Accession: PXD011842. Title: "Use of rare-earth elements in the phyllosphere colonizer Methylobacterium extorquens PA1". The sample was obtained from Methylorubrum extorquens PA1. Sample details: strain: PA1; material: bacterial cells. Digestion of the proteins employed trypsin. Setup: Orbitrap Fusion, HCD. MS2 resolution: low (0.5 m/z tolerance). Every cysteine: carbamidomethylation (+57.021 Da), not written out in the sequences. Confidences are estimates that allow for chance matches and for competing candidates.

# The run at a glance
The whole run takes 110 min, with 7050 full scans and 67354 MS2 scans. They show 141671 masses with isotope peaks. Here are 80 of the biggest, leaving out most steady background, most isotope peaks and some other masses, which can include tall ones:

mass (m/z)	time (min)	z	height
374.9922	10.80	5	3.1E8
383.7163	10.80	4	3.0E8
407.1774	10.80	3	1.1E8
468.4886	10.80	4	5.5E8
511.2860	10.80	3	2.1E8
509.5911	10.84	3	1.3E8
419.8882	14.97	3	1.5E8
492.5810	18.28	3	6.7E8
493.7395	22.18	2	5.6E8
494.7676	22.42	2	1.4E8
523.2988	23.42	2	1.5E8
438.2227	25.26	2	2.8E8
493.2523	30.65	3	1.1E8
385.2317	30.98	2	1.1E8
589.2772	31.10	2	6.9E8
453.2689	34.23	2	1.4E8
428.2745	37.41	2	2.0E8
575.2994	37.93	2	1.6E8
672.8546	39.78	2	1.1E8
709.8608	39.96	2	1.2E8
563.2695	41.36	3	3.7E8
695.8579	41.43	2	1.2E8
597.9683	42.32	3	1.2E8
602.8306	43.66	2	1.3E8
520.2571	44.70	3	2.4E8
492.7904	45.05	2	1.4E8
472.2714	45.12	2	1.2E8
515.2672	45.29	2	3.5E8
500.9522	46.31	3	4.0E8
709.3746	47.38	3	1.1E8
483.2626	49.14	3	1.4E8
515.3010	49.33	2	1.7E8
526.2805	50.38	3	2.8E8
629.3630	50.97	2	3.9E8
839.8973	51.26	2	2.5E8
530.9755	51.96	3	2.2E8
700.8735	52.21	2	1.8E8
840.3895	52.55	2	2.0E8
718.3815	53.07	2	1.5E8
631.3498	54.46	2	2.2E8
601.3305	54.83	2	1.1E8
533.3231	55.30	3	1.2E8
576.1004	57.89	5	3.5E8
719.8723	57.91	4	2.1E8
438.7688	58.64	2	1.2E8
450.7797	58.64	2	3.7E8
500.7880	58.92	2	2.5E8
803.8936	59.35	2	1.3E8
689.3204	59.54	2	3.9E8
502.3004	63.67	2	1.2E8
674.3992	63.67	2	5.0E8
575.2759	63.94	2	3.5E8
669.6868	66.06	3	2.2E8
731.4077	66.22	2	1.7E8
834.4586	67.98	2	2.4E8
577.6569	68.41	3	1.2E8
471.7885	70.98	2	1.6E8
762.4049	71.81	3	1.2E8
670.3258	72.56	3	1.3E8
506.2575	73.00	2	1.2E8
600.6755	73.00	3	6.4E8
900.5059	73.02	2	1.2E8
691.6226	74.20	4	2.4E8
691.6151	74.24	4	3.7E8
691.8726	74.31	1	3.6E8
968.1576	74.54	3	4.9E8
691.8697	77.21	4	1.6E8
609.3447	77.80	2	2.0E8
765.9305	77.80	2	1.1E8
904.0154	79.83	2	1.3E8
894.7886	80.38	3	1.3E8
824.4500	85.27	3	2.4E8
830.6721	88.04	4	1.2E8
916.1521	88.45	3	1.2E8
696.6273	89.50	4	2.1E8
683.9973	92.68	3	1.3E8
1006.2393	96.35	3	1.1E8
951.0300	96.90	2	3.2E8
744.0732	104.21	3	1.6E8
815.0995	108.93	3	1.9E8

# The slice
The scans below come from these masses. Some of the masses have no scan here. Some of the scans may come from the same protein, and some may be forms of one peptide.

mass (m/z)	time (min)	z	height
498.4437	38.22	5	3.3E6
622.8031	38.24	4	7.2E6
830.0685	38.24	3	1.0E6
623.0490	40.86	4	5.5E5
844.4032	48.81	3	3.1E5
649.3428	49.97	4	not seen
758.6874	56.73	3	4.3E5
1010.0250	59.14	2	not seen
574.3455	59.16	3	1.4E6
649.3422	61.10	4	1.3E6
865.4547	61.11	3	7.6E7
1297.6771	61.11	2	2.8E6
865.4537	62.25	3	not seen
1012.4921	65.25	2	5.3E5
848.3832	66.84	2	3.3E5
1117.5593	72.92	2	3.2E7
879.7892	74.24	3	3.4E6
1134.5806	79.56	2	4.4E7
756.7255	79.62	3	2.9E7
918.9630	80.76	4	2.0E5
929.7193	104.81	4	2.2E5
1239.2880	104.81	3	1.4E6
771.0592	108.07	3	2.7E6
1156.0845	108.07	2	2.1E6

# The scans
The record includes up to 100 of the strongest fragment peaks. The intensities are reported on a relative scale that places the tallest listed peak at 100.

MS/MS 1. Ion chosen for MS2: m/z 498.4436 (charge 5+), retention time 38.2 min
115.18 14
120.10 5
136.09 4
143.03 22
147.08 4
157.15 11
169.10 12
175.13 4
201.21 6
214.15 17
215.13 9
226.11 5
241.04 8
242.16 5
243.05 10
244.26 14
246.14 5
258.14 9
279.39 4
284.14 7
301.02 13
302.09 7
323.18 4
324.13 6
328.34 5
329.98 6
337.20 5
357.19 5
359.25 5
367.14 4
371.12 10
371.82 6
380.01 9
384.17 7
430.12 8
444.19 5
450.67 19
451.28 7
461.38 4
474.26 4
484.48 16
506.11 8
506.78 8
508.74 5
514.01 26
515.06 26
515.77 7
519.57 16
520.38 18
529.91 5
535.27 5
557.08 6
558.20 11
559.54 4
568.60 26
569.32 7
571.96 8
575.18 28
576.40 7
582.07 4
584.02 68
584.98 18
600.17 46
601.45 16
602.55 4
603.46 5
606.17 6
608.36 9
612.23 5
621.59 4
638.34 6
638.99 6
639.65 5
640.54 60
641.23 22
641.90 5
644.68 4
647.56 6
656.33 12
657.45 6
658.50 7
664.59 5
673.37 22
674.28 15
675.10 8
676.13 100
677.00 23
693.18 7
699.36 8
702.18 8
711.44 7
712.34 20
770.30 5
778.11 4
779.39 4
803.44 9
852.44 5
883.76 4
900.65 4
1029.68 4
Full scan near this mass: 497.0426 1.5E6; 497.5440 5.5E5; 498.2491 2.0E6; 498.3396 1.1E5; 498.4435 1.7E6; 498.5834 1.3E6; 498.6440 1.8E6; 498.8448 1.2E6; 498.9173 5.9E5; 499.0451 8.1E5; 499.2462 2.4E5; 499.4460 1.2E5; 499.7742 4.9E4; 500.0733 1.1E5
Peptide call: TREGNDLYHEMIESNVNKNPK (prob. 0.99)
Source protein: ATP synthase subunit beta (atpD, A0A1S1P256, Methylorubrum extorquens)
Fragment ions: 136.09 = Y immonium | 147.08 = y1 | 244.26 = y2 | 258.14 = b2 | 301.02 = y5^2 | 359.25 = a3 | 444.19 = b4 | 558.20 = b5 | 568.60 = y14^3 | 571.96 = y10^2 | 600.17 = y5 | 608.36 = b10^2 | 656.33 = b6-17 | 657.45 = b6-17+i | 673.37 = b6 | 699.36 = y6 | 900.65 = y8 | 1029.68 = y9

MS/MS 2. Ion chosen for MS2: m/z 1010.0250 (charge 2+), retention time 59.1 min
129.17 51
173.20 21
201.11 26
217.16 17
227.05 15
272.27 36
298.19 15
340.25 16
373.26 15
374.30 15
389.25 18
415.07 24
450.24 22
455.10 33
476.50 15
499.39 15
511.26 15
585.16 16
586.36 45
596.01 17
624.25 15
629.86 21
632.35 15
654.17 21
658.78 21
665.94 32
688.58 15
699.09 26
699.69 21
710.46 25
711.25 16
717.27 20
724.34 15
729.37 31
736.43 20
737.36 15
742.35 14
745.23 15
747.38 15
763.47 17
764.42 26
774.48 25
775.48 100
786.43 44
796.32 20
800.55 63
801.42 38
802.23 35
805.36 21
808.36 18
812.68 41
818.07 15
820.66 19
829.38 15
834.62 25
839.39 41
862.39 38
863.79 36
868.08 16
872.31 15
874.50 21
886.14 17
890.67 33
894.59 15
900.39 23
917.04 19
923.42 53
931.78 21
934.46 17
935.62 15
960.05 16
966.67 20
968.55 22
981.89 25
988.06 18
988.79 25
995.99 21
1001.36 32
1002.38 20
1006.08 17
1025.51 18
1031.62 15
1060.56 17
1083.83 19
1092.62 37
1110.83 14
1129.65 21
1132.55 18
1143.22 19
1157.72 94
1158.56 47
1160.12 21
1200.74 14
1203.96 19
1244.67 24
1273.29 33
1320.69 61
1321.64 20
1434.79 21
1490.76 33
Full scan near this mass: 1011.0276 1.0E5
Peptide call: SIAEKGIYPAVDPLDSTSR (prob. 0.99)
Source protein: ATP synthase subunit beta (atpD, A0A1S1P256, Methylorubrum extorquens)
Fragment ions: 173.20 = a2 | 201.11 = b2 | 272.27 = b3 | 373.26 = a4 | 450.24 = y4 | 511.26 = b5-18 | 586.36 = b6 | 775.48 = y7 | 834.62 = a8 | 862.39 = b8 | 874.50 = y16^2 | 890.67 = y8 | 966.67 = y18^2 | 1001.36 = prec-18^2 | 1060.56 = y10 | 1129.65 = b11 | 1157.72 = y11 | 1158.56 = y11+i | 1244.67 = b12 | 1320.69 = y12 | 1321.64 = y12+i | 1490.76 = y14

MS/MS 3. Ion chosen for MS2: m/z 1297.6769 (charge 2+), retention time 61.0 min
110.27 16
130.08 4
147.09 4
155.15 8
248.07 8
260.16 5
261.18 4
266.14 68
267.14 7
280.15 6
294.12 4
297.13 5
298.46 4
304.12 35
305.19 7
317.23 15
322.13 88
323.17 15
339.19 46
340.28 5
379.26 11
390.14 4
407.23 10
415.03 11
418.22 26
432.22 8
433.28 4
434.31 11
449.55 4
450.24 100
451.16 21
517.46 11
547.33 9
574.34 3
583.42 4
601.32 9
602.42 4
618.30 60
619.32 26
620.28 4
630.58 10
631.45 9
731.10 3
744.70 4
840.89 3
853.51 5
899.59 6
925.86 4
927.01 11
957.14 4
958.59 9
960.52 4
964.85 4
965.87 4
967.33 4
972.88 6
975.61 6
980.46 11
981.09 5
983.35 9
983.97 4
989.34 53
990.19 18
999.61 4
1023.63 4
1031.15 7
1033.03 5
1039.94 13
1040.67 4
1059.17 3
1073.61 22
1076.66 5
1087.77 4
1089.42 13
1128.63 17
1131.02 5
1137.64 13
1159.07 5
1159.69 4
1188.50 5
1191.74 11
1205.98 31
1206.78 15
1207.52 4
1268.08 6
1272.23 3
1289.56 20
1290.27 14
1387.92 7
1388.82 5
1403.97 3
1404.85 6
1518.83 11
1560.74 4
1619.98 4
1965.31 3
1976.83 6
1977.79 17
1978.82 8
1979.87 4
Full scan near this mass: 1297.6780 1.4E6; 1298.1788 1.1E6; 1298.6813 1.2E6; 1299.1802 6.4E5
Peptide call: AIHQPAPPYTDQSTESQILVTGIK (prob. 0.99)
Source protein: ATP synthase subunit beta (atpD, A0A1S1P256, Methylorubrum extorquens)
Fragment ions: 130.08 = y1-17 | 147.09 = y1 | 260.16 = y2 | 294.12 = a3 | 304.12 = b3-18 | 317.23 = y3 | 322.13 = b3 | 418.22 = y4 | 432.22 = b4-18 | 450.24 = b4 | 451.16 = b4+i | 517.46 = y5 | 547.33 = b5 | 601.32 = b6-17 | 602.42 = b6-17+i | 618.30 = b6 | 619.32 = b6+i | 630.58 = y6 | 853.51 = y8-18 | 958.59 = y9 | 975.61 = b9 | 989.34 = y18^2 | 1039.94 = b19^2 | 1076.66 = b10 | 1191.74 = b11 | 1205.98 = y22^2 | 1518.83 = y14

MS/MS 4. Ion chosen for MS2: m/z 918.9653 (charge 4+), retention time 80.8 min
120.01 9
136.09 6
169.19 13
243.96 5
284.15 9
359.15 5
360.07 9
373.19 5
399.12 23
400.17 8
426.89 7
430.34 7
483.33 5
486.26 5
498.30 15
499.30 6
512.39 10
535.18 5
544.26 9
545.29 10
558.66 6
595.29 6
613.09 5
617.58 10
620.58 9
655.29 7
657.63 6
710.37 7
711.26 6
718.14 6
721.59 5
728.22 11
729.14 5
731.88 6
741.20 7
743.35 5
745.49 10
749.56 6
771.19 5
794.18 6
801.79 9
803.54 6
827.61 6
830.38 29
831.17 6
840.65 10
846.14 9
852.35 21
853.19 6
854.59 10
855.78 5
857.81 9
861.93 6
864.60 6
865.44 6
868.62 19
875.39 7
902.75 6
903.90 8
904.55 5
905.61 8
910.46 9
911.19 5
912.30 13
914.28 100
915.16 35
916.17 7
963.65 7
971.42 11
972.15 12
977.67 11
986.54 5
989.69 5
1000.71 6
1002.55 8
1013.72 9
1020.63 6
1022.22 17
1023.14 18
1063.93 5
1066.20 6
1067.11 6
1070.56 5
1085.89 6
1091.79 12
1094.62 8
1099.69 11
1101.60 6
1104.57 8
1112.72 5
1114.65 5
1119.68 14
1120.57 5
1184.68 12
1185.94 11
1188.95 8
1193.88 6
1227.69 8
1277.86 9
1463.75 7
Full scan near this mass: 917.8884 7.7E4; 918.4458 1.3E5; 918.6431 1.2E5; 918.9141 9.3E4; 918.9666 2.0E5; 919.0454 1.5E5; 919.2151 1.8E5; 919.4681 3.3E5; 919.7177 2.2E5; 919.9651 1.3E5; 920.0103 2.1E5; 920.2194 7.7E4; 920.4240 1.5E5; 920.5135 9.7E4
Peptide call: GSITSVQAIYVPADDLTDPAPAASFAHLDATTTLSR (prob. 0.99)
Source protein: ATP synthase subunit beta (atpD, A0A1S1P256, Methylorubrum extorquens)
Fragment ions: 120.01 = F immonium | 136.09 = Y immonium | 359.15 = b4 | 545.29 = b6 | 749.56 = y7 | 840.65 = b9-17 | 852.35 = y25^3 | 864.60 = y8 | 914.28 = y18^2 | 971.42 = y19^2 or y28-18^3 | 977.67 = y9 | 1002.55 = b10-18 | 1020.63 = b10 | 1022.22 = y20^2 | 1091.79 = a11 or b22^2 | 1101.60 = b11-18 | 1114.65 = y10 | 1119.68 = b11 | 1120.57 = b11+i | 1184.68 = y23-18^2 | 1185.94 = y11 | 1193.88 = y23^2 | 1277.86 = y25^2

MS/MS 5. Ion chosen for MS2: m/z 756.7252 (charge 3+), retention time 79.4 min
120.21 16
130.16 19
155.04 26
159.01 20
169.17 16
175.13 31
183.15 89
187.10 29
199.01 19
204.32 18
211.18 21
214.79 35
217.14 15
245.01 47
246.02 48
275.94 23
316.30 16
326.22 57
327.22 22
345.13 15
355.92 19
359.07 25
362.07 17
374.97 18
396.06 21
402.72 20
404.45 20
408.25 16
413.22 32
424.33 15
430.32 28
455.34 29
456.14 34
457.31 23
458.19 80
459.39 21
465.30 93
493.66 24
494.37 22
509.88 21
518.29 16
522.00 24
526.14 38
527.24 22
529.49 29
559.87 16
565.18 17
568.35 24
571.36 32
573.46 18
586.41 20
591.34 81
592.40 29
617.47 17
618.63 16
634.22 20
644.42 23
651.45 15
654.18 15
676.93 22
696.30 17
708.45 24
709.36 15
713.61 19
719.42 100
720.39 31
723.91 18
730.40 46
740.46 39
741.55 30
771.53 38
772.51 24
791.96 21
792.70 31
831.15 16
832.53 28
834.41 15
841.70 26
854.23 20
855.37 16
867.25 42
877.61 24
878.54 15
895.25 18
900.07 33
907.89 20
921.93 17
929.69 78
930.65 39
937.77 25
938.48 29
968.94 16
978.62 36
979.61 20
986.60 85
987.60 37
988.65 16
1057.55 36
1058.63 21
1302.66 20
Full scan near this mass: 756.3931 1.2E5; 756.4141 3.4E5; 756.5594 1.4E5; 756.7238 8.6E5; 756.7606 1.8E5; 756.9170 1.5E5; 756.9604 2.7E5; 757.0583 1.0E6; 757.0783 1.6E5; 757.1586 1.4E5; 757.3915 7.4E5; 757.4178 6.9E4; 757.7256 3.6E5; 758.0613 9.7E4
Peptide call: IMNVIGEPIDEAGPIQSDTLR (prob. 0.99)
Source protein: ATP synthase subunit beta (atpD, A0A1S1P256, Methylorubrum extorquens)
Fragment ions: 175.13 = y1 | 217.14 = a2 | 430.32 = a4 | 458.19 = b4 | 459.39 = b4+i | 465.30 = y8^2 | 529.49 = y10^2 | 571.36 = b5 | 591.34 = y5 | 592.40 = y5+i | 651.45 = y12^2 | 719.42 = y6 | 720.39 = y6+i | 832.53 = y7 | 929.69 = y8 | 930.65 = y8+i | 986.60 = y9 | 987.60 = y9+i | 1057.55 = y10 | 1058.63 = y10+i

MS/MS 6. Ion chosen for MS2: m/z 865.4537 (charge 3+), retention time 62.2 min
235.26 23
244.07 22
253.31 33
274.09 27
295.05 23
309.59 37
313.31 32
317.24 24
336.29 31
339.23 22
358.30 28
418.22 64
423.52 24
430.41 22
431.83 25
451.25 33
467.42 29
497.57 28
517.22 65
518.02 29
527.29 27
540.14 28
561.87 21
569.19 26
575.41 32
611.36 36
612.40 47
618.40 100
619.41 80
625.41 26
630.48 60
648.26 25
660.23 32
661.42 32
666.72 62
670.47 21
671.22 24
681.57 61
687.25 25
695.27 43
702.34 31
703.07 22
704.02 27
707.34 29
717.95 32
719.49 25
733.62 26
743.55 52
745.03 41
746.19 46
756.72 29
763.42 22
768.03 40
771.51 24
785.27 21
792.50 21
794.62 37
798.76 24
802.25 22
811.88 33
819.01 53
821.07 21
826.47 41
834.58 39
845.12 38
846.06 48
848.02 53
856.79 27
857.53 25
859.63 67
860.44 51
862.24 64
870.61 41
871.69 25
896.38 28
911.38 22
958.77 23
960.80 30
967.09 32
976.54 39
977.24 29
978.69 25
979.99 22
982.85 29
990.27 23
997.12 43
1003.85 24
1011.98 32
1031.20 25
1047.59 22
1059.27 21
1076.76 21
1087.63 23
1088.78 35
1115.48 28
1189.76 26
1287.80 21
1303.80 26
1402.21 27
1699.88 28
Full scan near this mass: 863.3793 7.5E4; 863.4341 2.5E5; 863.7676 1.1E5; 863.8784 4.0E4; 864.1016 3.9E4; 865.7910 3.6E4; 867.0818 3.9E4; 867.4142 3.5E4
The same neutral mass as scan 3, in a different charge state. Recurring here: scan 3's b6, y3, y4, y6 and y9.
Peptide call: AIHQPAPPYTDQSTESQILVTGIK (prob. 0.99)
Source protein: ATP synthase subunit beta (atpD, A0A1S1P256, Methylorubrum extorquens)
Fragment ions: 317.24 = y3 | 358.30 = b7^2 | 418.22 = y4 | 618.40 = b6 | 630.48 = y6 | 660.23 = b12^2 | 702.34 = y13^2 | 704.02 = b13^2 | 743.55 = y7 | 819.01 = b15^2 | 859.63 = prec-18^3 | 862.24 = b16^2 | 958.77 = y9 | 1087.63 = y10

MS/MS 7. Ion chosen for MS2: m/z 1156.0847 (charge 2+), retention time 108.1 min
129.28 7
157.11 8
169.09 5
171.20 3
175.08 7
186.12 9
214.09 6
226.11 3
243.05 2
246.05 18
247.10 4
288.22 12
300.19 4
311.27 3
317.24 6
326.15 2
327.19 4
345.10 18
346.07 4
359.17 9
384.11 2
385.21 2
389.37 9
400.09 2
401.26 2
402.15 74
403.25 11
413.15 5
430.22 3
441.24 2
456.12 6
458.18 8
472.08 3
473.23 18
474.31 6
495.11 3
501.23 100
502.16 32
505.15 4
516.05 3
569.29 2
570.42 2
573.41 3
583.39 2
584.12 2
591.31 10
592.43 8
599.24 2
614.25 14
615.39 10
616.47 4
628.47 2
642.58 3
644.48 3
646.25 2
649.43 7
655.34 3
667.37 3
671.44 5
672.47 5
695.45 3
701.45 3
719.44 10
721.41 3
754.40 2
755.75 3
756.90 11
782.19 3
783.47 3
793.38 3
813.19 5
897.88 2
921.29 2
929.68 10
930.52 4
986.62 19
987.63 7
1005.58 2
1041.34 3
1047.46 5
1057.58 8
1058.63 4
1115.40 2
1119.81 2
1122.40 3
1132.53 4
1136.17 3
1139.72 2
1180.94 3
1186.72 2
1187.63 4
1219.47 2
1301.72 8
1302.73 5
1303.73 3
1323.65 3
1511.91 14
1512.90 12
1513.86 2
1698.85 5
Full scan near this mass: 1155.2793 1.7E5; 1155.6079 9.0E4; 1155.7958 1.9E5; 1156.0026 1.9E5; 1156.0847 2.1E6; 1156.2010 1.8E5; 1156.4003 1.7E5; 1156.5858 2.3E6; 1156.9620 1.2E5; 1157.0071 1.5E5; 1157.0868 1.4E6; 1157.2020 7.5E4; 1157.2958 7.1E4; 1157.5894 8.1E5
Compared with scan 5, this peptide measures about 43.00 Da heavier. Shared peaks include that scan's y1, y5, y6, y8, y9 and y10. Moved by the same mass: that scan's b4 to 501.23, b5 to 614.25.
Peptide call: (carb)-IMNVIGEPIDEAGPIQSDTLR (prob. 0.90)
Source protein: ATP synthase subunit beta (atpD, A0A1S1P256, Methylorubrum extorquens)
Fragment ions: 129.28 = a1 | 157.11 = b1 | 175.08 = y1 | 288.22 = b2 or y2 | 384.11 = b3-18 | 389.37 = y3 | 402.15 = b3 | 403.25 = b3+i | 473.23 = a4 | 501.23 = b4 | 502.16 = b4+i | 573.41 = y5-18 | 591.31 = y5 | 614.25 = b5 | 671.44 = b6 | 701.45 = y6-18 | 719.44 = y6 | 783.47 = b7-17 | 929.68 = y8 | 930.52 = y8+i | 986.62 = y9 | 987.63 = y9+i | 1057.58 = y10 | 1058.63 = y10+i | 1186.72 = y11 | 1301.72 = y12 | 1302.73 = y12+i | 1511.91 = y14 | 1512.90 = y14+i

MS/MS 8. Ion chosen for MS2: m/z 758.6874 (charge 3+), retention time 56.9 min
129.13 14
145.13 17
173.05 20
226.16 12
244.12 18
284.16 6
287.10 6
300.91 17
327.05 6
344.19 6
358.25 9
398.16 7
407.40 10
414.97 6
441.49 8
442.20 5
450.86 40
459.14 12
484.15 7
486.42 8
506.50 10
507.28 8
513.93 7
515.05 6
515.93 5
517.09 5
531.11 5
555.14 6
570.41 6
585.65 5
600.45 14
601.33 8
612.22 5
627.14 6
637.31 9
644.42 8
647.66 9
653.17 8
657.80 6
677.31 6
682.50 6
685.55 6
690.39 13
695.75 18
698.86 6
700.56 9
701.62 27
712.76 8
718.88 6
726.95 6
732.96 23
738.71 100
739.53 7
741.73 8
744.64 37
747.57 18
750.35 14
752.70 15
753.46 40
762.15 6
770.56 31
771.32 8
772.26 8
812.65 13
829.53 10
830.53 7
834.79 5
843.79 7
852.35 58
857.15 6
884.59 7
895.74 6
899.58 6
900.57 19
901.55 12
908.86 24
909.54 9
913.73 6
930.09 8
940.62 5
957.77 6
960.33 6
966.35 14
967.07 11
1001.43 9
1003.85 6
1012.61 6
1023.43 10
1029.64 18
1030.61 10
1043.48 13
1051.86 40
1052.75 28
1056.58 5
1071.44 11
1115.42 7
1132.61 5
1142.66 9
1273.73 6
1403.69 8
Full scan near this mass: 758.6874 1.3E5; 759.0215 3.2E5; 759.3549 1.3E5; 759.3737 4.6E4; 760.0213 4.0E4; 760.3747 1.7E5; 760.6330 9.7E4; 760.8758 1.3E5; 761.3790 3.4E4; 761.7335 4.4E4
Compared with scan 1, the neutral mass is about 214.14 Da lighter. Recurring here: that scan's y5, y5^2, y8 and y9. Shifted by that mass: that scan's b5 to 344.19 (b3 here), b6 to 459.14 (b4 here).
Peptide call: (carb)-EGNDLYHEMIESNVNKNPK (prob. 0.85)
Source protein: ATP synthase subunit beta (atpD, A0A1S1P256, Methylorubrum extorquens)
Fragment ions: 129.13 = y1-18 | 145.13 = a1 | 173.05 = b1 | 226.16 = y2-18 | 244.12 = y2 or y4^2 | 300.91 = y5^2 | 344.19 = b3 | 358.25 = y3 | 407.40 = y7^2 | 442.20 = b4-17 | 450.86 = y8^2 | 459.14 = b4 | 486.42 = y4 | 506.50 = y9-18^2 | 600.45 = y5 | 637.31 = y11^2 | 701.62 = y18^3 or y12^2 | 770.56 = y13^2 | 852.35 = y14^2 | 900.57 = y8 | 901.55 = y8+i | 908.86 = y15^2 | 966.35 = y16^2 | 1001.43 = b8 | 1012.61 = y9-17 | 1023.43 = y17^2 | 1029.64 = y9 | 1030.61 = y9+i | 1051.86 = y18^2 | 1132.61 = b9 | 1142.66 = y10 | 1273.73 = y11

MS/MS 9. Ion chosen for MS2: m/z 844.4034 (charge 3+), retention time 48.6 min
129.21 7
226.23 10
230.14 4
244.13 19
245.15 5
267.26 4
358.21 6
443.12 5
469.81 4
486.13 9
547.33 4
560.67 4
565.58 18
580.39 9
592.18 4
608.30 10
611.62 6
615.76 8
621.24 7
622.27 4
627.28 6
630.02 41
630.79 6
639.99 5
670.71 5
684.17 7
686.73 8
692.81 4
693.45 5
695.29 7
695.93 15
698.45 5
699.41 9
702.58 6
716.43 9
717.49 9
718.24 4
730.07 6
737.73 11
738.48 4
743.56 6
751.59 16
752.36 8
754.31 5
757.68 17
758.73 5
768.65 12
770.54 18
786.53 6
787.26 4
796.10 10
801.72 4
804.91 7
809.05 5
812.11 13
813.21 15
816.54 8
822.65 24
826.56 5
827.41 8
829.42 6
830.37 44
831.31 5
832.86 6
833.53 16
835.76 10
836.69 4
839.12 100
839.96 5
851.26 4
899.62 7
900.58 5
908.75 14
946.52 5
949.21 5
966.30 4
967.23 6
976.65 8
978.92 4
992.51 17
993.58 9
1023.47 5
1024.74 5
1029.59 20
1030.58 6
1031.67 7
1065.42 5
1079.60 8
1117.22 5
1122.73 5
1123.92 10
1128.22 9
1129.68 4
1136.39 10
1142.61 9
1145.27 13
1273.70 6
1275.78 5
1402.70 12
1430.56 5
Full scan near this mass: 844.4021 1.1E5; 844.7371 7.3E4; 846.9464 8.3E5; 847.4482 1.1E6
Compared with scan 1, this peptide measures about 43.01 Da heavier. The peaks in common include scan 1's y2, y6 and y9. Moved by the same mass, divided by the ion's charge: scan 1's b6 to 716.43, b10^2 to 630.02.
Peptide call: (carb)-TREGNDLYHEMIESNVNKNPK (prob. 0.55)
Source protein: ATP synthase subunit beta (atpD, A0A1S1P256, Methylorubrum extorquens), if the peptide is right
Fragment ions: 226.23 = y2-18 | 244.13 = y2 | 358.21 = y3 | 486.13 = y4 | 565.58 = b9^2 | 630.02 = b10^2 | 699.41 = y6 | 716.43 = b6 | 770.54 = y13^2 | 796.10 = b20^3 | 813.21 = y7 | 816.54 = b13^2 | 829.42 = b7 | 908.75 = y15^2 | 992.51 = b8 | 993.58 = b8+i | 1029.59 = y9 | 1030.58 = y9+i | 1129.68 = b9 | 1142.61 = y10 | 1273.70 = y11 | 1402.70 = y12

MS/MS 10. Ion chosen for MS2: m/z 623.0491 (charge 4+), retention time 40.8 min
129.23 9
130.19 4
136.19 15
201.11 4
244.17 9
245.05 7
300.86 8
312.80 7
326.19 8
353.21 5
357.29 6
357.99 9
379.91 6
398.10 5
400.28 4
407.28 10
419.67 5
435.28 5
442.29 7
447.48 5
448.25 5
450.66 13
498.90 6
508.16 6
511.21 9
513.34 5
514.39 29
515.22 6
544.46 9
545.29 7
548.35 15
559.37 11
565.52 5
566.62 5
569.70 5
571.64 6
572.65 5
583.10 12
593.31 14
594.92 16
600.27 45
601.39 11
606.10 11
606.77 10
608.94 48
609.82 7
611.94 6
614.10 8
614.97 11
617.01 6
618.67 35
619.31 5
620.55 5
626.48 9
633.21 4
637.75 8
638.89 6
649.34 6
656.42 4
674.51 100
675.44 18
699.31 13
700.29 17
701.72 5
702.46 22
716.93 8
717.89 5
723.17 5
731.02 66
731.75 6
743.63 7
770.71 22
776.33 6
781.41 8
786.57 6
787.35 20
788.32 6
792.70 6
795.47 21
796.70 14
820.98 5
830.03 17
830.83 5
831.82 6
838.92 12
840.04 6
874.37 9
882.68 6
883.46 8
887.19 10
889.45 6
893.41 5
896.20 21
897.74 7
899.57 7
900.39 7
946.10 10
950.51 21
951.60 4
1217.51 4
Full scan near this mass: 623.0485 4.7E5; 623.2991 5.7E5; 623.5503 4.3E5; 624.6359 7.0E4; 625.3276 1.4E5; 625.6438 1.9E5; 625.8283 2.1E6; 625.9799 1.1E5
Compared with scan 1, the neutral mass is about 0.99 Da heavier. The peaks in common include that scan's y2, y5 and y6.
Peptide call: TREGN(deam)DLYHEMIESNVNKNPK (prob. 0.90)
Source protein: ATP synthase subunit beta (atpD, A0A1S1P256, Methylorubrum extorquens)
Fragment ions: 136.19 = Y immonium | 244.17 = y2 | 357.99 = y3 | 407.28 = y7^2 | 450.66 = y8^2 | 544.46 = b9^2 | 559.37 = b5 | 600.27 = y5 | 601.39 = y5+i | 606.10 = y15^3 | 608.94 = b10^2 | 618.67 = prec-18^4 | 637.75 = y11^2 | 674.51 = b11^2 | 699.31 = y6 | 731.02 = b12^2 | 770.71 = y13^2 | 787.35 = b7 | 788.32 = b7+i | 795.47 = b13^2 or y7-18 | 830.03 = b14-18^2 | 838.92 = b14^2 | 883.46 = y8-17 | 896.20 = b15^2 | 950.51 = b8 | 951.60 = b8+i

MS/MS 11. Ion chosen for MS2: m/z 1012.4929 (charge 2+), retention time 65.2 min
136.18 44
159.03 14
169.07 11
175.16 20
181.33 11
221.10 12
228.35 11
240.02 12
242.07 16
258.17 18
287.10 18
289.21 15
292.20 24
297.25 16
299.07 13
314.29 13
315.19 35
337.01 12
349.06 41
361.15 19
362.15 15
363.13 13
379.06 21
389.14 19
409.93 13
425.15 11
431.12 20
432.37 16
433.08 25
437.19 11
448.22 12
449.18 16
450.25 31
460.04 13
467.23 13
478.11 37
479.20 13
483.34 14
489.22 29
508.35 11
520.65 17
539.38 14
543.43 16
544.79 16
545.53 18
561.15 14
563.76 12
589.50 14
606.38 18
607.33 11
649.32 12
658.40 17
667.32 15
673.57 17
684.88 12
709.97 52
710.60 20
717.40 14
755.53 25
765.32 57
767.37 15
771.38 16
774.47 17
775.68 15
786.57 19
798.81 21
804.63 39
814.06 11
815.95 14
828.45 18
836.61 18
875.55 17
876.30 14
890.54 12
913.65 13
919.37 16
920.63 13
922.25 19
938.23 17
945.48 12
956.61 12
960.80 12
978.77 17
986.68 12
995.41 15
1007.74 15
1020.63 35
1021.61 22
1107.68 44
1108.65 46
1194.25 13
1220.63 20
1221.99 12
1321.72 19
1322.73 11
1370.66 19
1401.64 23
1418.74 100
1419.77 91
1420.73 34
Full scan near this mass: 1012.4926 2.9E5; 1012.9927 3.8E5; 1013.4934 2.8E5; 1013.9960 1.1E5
Peptide call: SAVGYQPTLSTDMGALQER (prob. 0.99)
Source protein: ATP synthase subunit beta (atpD, A0A1S1P256, Methylorubrum extorquens)
Fragment ions: 136.18 = Y immonium | 159.03 = b2 | 175.16 = y1 | 258.17 = b3 | 287.10 = y2-17 or a4 | 297.25 = b4-18 | 315.19 = b4 | 432.37 = y3 | 450.25 = a5 | 478.11 = b5 | 479.20 = b5+i | 545.53 = y4 or y10-18^2 | 606.38 = b6 | 673.57 = y6 | 709.97 = y13^2 | 786.57 = b8-18 or y7-18 | 804.63 = y7 or b8 | 919.37 = y8 | 1020.63 = y9 | 1021.61 = y9+i | 1107.68 = y10 | 1220.63 = y11 or b12 | 1321.72 = y12 | 1322.73 = y12+i | 1418.74 = y13 | 1419.77 = y13+i

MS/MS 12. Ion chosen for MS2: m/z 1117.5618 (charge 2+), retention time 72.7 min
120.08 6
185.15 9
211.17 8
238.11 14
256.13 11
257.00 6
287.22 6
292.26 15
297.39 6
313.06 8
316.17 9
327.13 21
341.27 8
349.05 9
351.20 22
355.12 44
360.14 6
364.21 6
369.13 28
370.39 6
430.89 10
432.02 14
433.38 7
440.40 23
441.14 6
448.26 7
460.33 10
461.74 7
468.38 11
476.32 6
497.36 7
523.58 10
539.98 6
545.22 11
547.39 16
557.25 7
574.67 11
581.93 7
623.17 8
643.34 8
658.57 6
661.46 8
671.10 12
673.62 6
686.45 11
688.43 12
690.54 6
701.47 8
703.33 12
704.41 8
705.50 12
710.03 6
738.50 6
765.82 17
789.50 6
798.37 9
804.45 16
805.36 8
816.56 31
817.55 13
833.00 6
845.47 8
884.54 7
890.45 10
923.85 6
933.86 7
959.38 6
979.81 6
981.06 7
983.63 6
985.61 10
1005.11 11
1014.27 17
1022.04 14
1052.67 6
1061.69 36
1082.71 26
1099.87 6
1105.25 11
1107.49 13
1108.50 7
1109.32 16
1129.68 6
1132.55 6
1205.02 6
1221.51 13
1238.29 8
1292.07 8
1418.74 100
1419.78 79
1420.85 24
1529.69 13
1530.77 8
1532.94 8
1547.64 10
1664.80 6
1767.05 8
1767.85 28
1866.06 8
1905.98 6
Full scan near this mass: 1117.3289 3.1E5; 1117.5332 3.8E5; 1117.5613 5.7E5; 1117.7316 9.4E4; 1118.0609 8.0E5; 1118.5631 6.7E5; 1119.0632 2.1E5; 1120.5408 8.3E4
Relative to scan 11, this peptide measures about 210.14 Da heavier. Shared peaks include that scan's y3, y10, y13 and y13^2. Shifted by that mass: that scan's b2 to 369.13 (b4 here), b3 to 468.38 (b5 here), b5 to 688.43 (b7 here), b6 to 816.56 (b8 here).
Peptide call: IPSAVGYQPTLSTDMGALQER (prob. 0.99)
Source protein: ATP synthase subunit beta (atpD, A0A1S1P256, Methylorubrum extorquens)
Fragment ions: 211.17 = b2 | 287.22 = y2-17 | 341.27 = a4 | 351.20 = b4-18 | 369.13 = b4 | 432.02 = y3 | 440.40 = a5 | 468.38 = b5 | 497.36 = a6 | 545.22 = y4 | 661.46 = y12^2 | 688.43 = b7 | 710.03 = y13^2 | 798.37 = b8-18 | 804.45 = y7 | 805.36 = y7+i | 816.56 = b8 | 817.55 = b8+i | 1014.27 = b10 | 1107.49 = y10 | 1418.74 = y13 | 1419.78 = y13+i | 1529.69 = y14-17 | 1530.77 = y14-17+i | 1767.05 = y16 | 1866.06 = y17

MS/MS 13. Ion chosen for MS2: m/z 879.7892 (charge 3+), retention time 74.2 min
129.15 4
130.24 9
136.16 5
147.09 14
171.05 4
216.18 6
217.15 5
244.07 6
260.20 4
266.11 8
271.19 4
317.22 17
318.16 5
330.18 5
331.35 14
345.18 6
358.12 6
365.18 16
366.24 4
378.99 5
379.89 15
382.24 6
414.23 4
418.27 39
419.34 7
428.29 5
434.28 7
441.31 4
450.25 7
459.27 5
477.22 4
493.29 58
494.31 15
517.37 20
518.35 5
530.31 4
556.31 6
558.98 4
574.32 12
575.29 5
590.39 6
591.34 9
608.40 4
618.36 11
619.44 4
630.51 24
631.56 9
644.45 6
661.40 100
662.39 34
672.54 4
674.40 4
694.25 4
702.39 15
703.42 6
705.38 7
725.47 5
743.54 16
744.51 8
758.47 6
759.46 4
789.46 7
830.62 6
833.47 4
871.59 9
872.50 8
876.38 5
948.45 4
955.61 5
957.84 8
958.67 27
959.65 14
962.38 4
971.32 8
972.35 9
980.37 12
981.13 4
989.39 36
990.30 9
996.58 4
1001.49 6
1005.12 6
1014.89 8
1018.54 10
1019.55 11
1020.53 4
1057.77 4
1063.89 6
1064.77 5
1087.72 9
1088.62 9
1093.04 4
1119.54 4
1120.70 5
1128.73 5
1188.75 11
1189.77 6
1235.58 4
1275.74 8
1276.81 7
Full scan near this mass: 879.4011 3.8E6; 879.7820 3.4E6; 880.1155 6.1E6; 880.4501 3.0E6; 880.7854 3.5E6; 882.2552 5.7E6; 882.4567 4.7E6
Compared with scan 6, the neutral mass is about 43.01 Da heavier. Shared peaks include that scan's y3, y4, y6, y7, y9, y10 and y13^2. Shifted by that mass, divided by the ion's charge: that scan's b6 to 661.40, b7^2 to 379.89.
Peptide call: (carb)-AIHQPAPPYTDQSTESQILVTGIK (prob. 0.85)
Source protein: ATP synthase subunit beta (atpD, A0A1S1P256, Methylorubrum extorquens)
Fragment ions: 129.15 = y1-18 | 136.16 = Y immonium | 147.09 = y1 | 260.20 = y2 | 317.22 = y3 | 331.35 = b6^2 | 365.18 = b3 | 366.24 = b3+i | 379.89 = b7^2 | 418.27 = y4 | 419.34 = y4+i | 428.29 = b8^2 | 493.29 = b4 | 494.31 = b4+i | 517.37 = y5 | 518.35 = y5+i | 590.39 = b5 | 630.51 = y6 | 631.56 = y6+i | 661.40 = b6 | 662.39 = b6+i | 702.39 = y13^2 | 743.54 = y7 | 744.51 = y7+i | 758.47 = b7 | 871.59 = y8 | 958.67 = y9 | 959.65 = y9+i | 989.39 = y18^2 | 1001.49 = b9-17 | 1018.54 = b9 | 1087.72 = y10 | 1119.54 = b10 | 1188.75 = y11 | 1275.74 = y12 | 1276.81 = y12+i

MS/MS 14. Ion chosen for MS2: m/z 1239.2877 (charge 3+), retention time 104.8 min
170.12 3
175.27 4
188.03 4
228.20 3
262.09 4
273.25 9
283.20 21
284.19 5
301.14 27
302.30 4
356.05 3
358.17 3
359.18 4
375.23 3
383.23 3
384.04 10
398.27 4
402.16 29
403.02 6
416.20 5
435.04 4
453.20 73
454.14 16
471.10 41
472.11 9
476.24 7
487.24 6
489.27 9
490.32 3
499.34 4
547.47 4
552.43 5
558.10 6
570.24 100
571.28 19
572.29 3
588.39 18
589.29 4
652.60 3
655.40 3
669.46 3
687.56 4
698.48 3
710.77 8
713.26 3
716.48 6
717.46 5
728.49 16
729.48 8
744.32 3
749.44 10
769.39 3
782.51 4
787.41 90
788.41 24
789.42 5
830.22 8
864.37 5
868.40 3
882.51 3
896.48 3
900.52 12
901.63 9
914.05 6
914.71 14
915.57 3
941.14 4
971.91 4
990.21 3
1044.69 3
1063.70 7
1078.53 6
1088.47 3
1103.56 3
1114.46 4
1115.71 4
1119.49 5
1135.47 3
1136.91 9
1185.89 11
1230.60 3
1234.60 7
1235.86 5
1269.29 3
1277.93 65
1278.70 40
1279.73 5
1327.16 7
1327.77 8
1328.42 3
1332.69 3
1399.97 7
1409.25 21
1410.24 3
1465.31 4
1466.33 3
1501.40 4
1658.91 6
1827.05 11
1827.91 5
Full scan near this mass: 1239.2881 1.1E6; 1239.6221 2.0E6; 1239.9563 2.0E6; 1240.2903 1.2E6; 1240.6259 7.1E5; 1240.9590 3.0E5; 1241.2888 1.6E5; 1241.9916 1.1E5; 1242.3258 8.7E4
Relative to scan 4, this peptide measures about 43.01 Da heavier. The peaks in common include scan 4's y7, y18^2 and y25^2. Shifted by that mass: scan 4's b4 to 402.16, b6 to 588.39, b10 to 1063.70.
Peptide call: (carb)-GSITSVQAIYVPADDLTDPAPAASFAHLDATTTLSR (prob. 0.90)
Source protein: ATP synthase subunit beta (atpD, A0A1S1P256, Methylorubrum extorquens)
Fragment ions: 170.12 = b2-18 | 175.27 = y1 | 188.03 = b2 | 262.09 = y2 | 273.25 = a3 | 283.20 = b3-18 | 301.14 = b3 | 375.23 = y3 | 402.16 = b4 | 403.02 = b4+i | 476.24 = y4 | 489.27 = b5 | 490.32 = b5+i | 570.24 = b6-18 | 571.28 = b6-18+i | 588.39 = b6 | 589.29 = b6+i | 698.48 = b7-18 | 710.77 = y13^2 | 716.48 = b7 | 749.44 = y7 | 769.39 = b8-18 | 787.41 = b8 | 788.41 = b8+i | 882.51 = b9-18 | 900.52 = b9 | 914.05 = y18^2 | 1063.70 = b10 | 1277.93 = y25^2 | 1327.16 = y26^2 | 1332.69 = y12 | 1465.31 = y28^2 | 1658.91 = y16 | 1827.05 = y18 | 1827.91 = y18+i

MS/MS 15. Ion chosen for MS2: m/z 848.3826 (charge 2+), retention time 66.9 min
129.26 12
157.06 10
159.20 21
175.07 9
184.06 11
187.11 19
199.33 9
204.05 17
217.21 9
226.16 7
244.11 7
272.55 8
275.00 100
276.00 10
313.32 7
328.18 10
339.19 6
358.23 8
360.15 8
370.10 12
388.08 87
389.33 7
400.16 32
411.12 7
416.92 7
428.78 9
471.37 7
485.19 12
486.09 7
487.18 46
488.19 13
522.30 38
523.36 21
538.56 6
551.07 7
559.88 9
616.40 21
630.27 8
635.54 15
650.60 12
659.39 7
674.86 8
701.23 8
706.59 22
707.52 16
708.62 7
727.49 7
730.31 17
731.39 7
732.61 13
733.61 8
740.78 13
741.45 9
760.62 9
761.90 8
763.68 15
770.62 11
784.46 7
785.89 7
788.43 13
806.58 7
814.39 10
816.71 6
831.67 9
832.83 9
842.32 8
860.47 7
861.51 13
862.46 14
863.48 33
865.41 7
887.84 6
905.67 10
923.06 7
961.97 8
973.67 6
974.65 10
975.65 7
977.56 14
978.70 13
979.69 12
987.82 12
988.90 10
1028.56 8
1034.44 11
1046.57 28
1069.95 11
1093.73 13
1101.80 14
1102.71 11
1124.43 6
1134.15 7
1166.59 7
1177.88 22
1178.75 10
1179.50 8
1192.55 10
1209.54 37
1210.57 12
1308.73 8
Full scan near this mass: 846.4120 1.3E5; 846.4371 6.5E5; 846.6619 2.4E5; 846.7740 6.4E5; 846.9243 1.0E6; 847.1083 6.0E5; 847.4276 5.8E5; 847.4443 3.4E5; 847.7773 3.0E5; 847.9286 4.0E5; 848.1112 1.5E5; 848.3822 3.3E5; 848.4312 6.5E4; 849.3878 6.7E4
Peptide call: (carb)-CALVYGQMNESPGAR (prob. 0.90)
Source protein: ATP synthase subunit beta (atpD, A0A1S1P256, Methylorubrum extorquens)
Fragment ions: 157.06 = y1-18 | 175.07 = y1 | 204.05 = b1 | 275.00 = b2 | 360.15 = a3 | 370.10 = b3-18 | 388.08 = b3 | 400.16 = y4 | 487.18 = y5 or b4 | 616.40 = y6 | 730.31 = y7 | 731.39 = y7+i | 861.51 = y8 | 1028.56 = y10-18 | 1046.57 = y10 | 1192.55 = b10-17 or y11-17 | 1209.54 = y11 | 1210.57 = y11+i | 1308.73 = y12

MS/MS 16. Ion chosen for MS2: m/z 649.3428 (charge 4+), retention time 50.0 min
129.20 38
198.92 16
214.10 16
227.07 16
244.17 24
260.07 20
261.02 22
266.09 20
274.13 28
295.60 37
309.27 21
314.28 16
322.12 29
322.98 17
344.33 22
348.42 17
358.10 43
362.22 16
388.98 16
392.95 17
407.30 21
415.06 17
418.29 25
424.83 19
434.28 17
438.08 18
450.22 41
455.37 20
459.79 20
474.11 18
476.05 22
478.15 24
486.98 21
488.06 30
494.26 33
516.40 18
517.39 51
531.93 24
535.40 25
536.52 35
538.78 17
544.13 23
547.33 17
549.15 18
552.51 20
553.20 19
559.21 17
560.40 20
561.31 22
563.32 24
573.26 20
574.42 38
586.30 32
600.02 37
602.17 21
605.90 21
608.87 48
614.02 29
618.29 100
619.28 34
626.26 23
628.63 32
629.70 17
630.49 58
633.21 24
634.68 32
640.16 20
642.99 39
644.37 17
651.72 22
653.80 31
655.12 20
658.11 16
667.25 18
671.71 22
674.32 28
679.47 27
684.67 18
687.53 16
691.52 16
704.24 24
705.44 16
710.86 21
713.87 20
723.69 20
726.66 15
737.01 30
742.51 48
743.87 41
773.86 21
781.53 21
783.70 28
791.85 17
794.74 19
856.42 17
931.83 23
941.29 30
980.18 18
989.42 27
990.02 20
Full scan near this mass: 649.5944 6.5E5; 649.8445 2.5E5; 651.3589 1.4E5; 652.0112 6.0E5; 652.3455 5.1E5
Same neutral mass as scan 6, at another charge, but 12 min earlier. The peaks in common include that scan's b6, y4 and y6.
Peptide call: AIHQPAPPYTDQSTESQILVTGIK (prob. 0.99)
Source protein: ATP synthase subunit beta (atpD, A0A1S1P256, Methylorubrum extorquens)
Fragment ions: 129.20 = y1-18 | 260.07 = y2 | 322.12 = b3 | 418.29 = y4 | 450.22 = b4 | 517.39 = y5 | 547.33 = b5 | 618.29 = b6 | 619.28 = b6+i | 630.49 = y6

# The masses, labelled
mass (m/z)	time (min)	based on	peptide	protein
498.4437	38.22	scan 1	TREGNDLYHEMIESNVNKNPK	atpD
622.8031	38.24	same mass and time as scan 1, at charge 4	TREGNDLYHEMIESNVNKNPK	atpD
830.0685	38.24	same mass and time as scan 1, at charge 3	TREGNDLYHEMIESNVNKNPK	atpD
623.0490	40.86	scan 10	TREGN(deam)DLYHEMIESNVNKNPK	atpD
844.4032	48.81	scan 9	(carb)-TREGNDLYHEMIESNVNKNPK (uncertain)	atpD, if the peptide is right
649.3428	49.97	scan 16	AIHQPAPPYTDQSTESQILVTGIK	atpD
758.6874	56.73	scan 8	(carb)-EGNDLYHEMIESNVNKNPK	atpD
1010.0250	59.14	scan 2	SIAEKGIYPAVDPLDSTSR	atpD
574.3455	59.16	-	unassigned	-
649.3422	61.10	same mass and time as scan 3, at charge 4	AIHQPAPPYTDQSTESQILVTGIK	atpD
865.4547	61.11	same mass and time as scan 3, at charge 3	AIHQPAPPYTDQSTESQILVTGIK	atpD
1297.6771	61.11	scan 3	AIHQPAPPYTDQSTESQILVTGIK	atpD
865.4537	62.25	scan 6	AIHQPAPPYTDQSTESQILVTGIK	atpD
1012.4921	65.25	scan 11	SAVGYQPTLSTDMGALQER	atpD
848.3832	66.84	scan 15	(carb)-CALVYGQMNESPGAR	atpD
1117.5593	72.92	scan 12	IPSAVGYQPTLSTDMGALQER	atpD
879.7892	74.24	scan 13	(carb)-AIHQPAPPYTDQSTESQILVTGIK	atpD
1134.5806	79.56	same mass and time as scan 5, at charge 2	IMNVIGEPIDEAGPIQSDTLR	atpD
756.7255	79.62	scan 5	IMNVIGEPIDEAGPIQSDTLR	atpD
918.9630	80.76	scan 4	GSITSVQAIYVPADDLTDPAPAASFAHLDATTTLSR	atpD
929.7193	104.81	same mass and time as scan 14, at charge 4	(carb)-GSITSVQAIYVPADDLTDPAPAASFAHLDATTTLSR	atpD
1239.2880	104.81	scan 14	(carb)-GSITSVQAIYVPADDLTDPAPAASFAHLDATTTLSR	atpD
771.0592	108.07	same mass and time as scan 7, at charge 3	(carb)-IMNVIGEPIDEAGPIQSDTLR	atpD
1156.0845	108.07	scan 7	(carb)-IMNVIGEPIDEAGPIQSDTLR	atpD

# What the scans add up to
- Scans 1, 2, 3, 4, 5, 6, 7, 8, 10, 11, 12, 13, 14, 15 and 16: 9 peptides of ATP synthase subunit beta (atpD, A0A1S1P256, Methylorubrum extorquens). These scans cover residues 98-142, 194-214, 225-239, 284-304 and 311-365 of its 485 residues. Scan 9 may belong here too.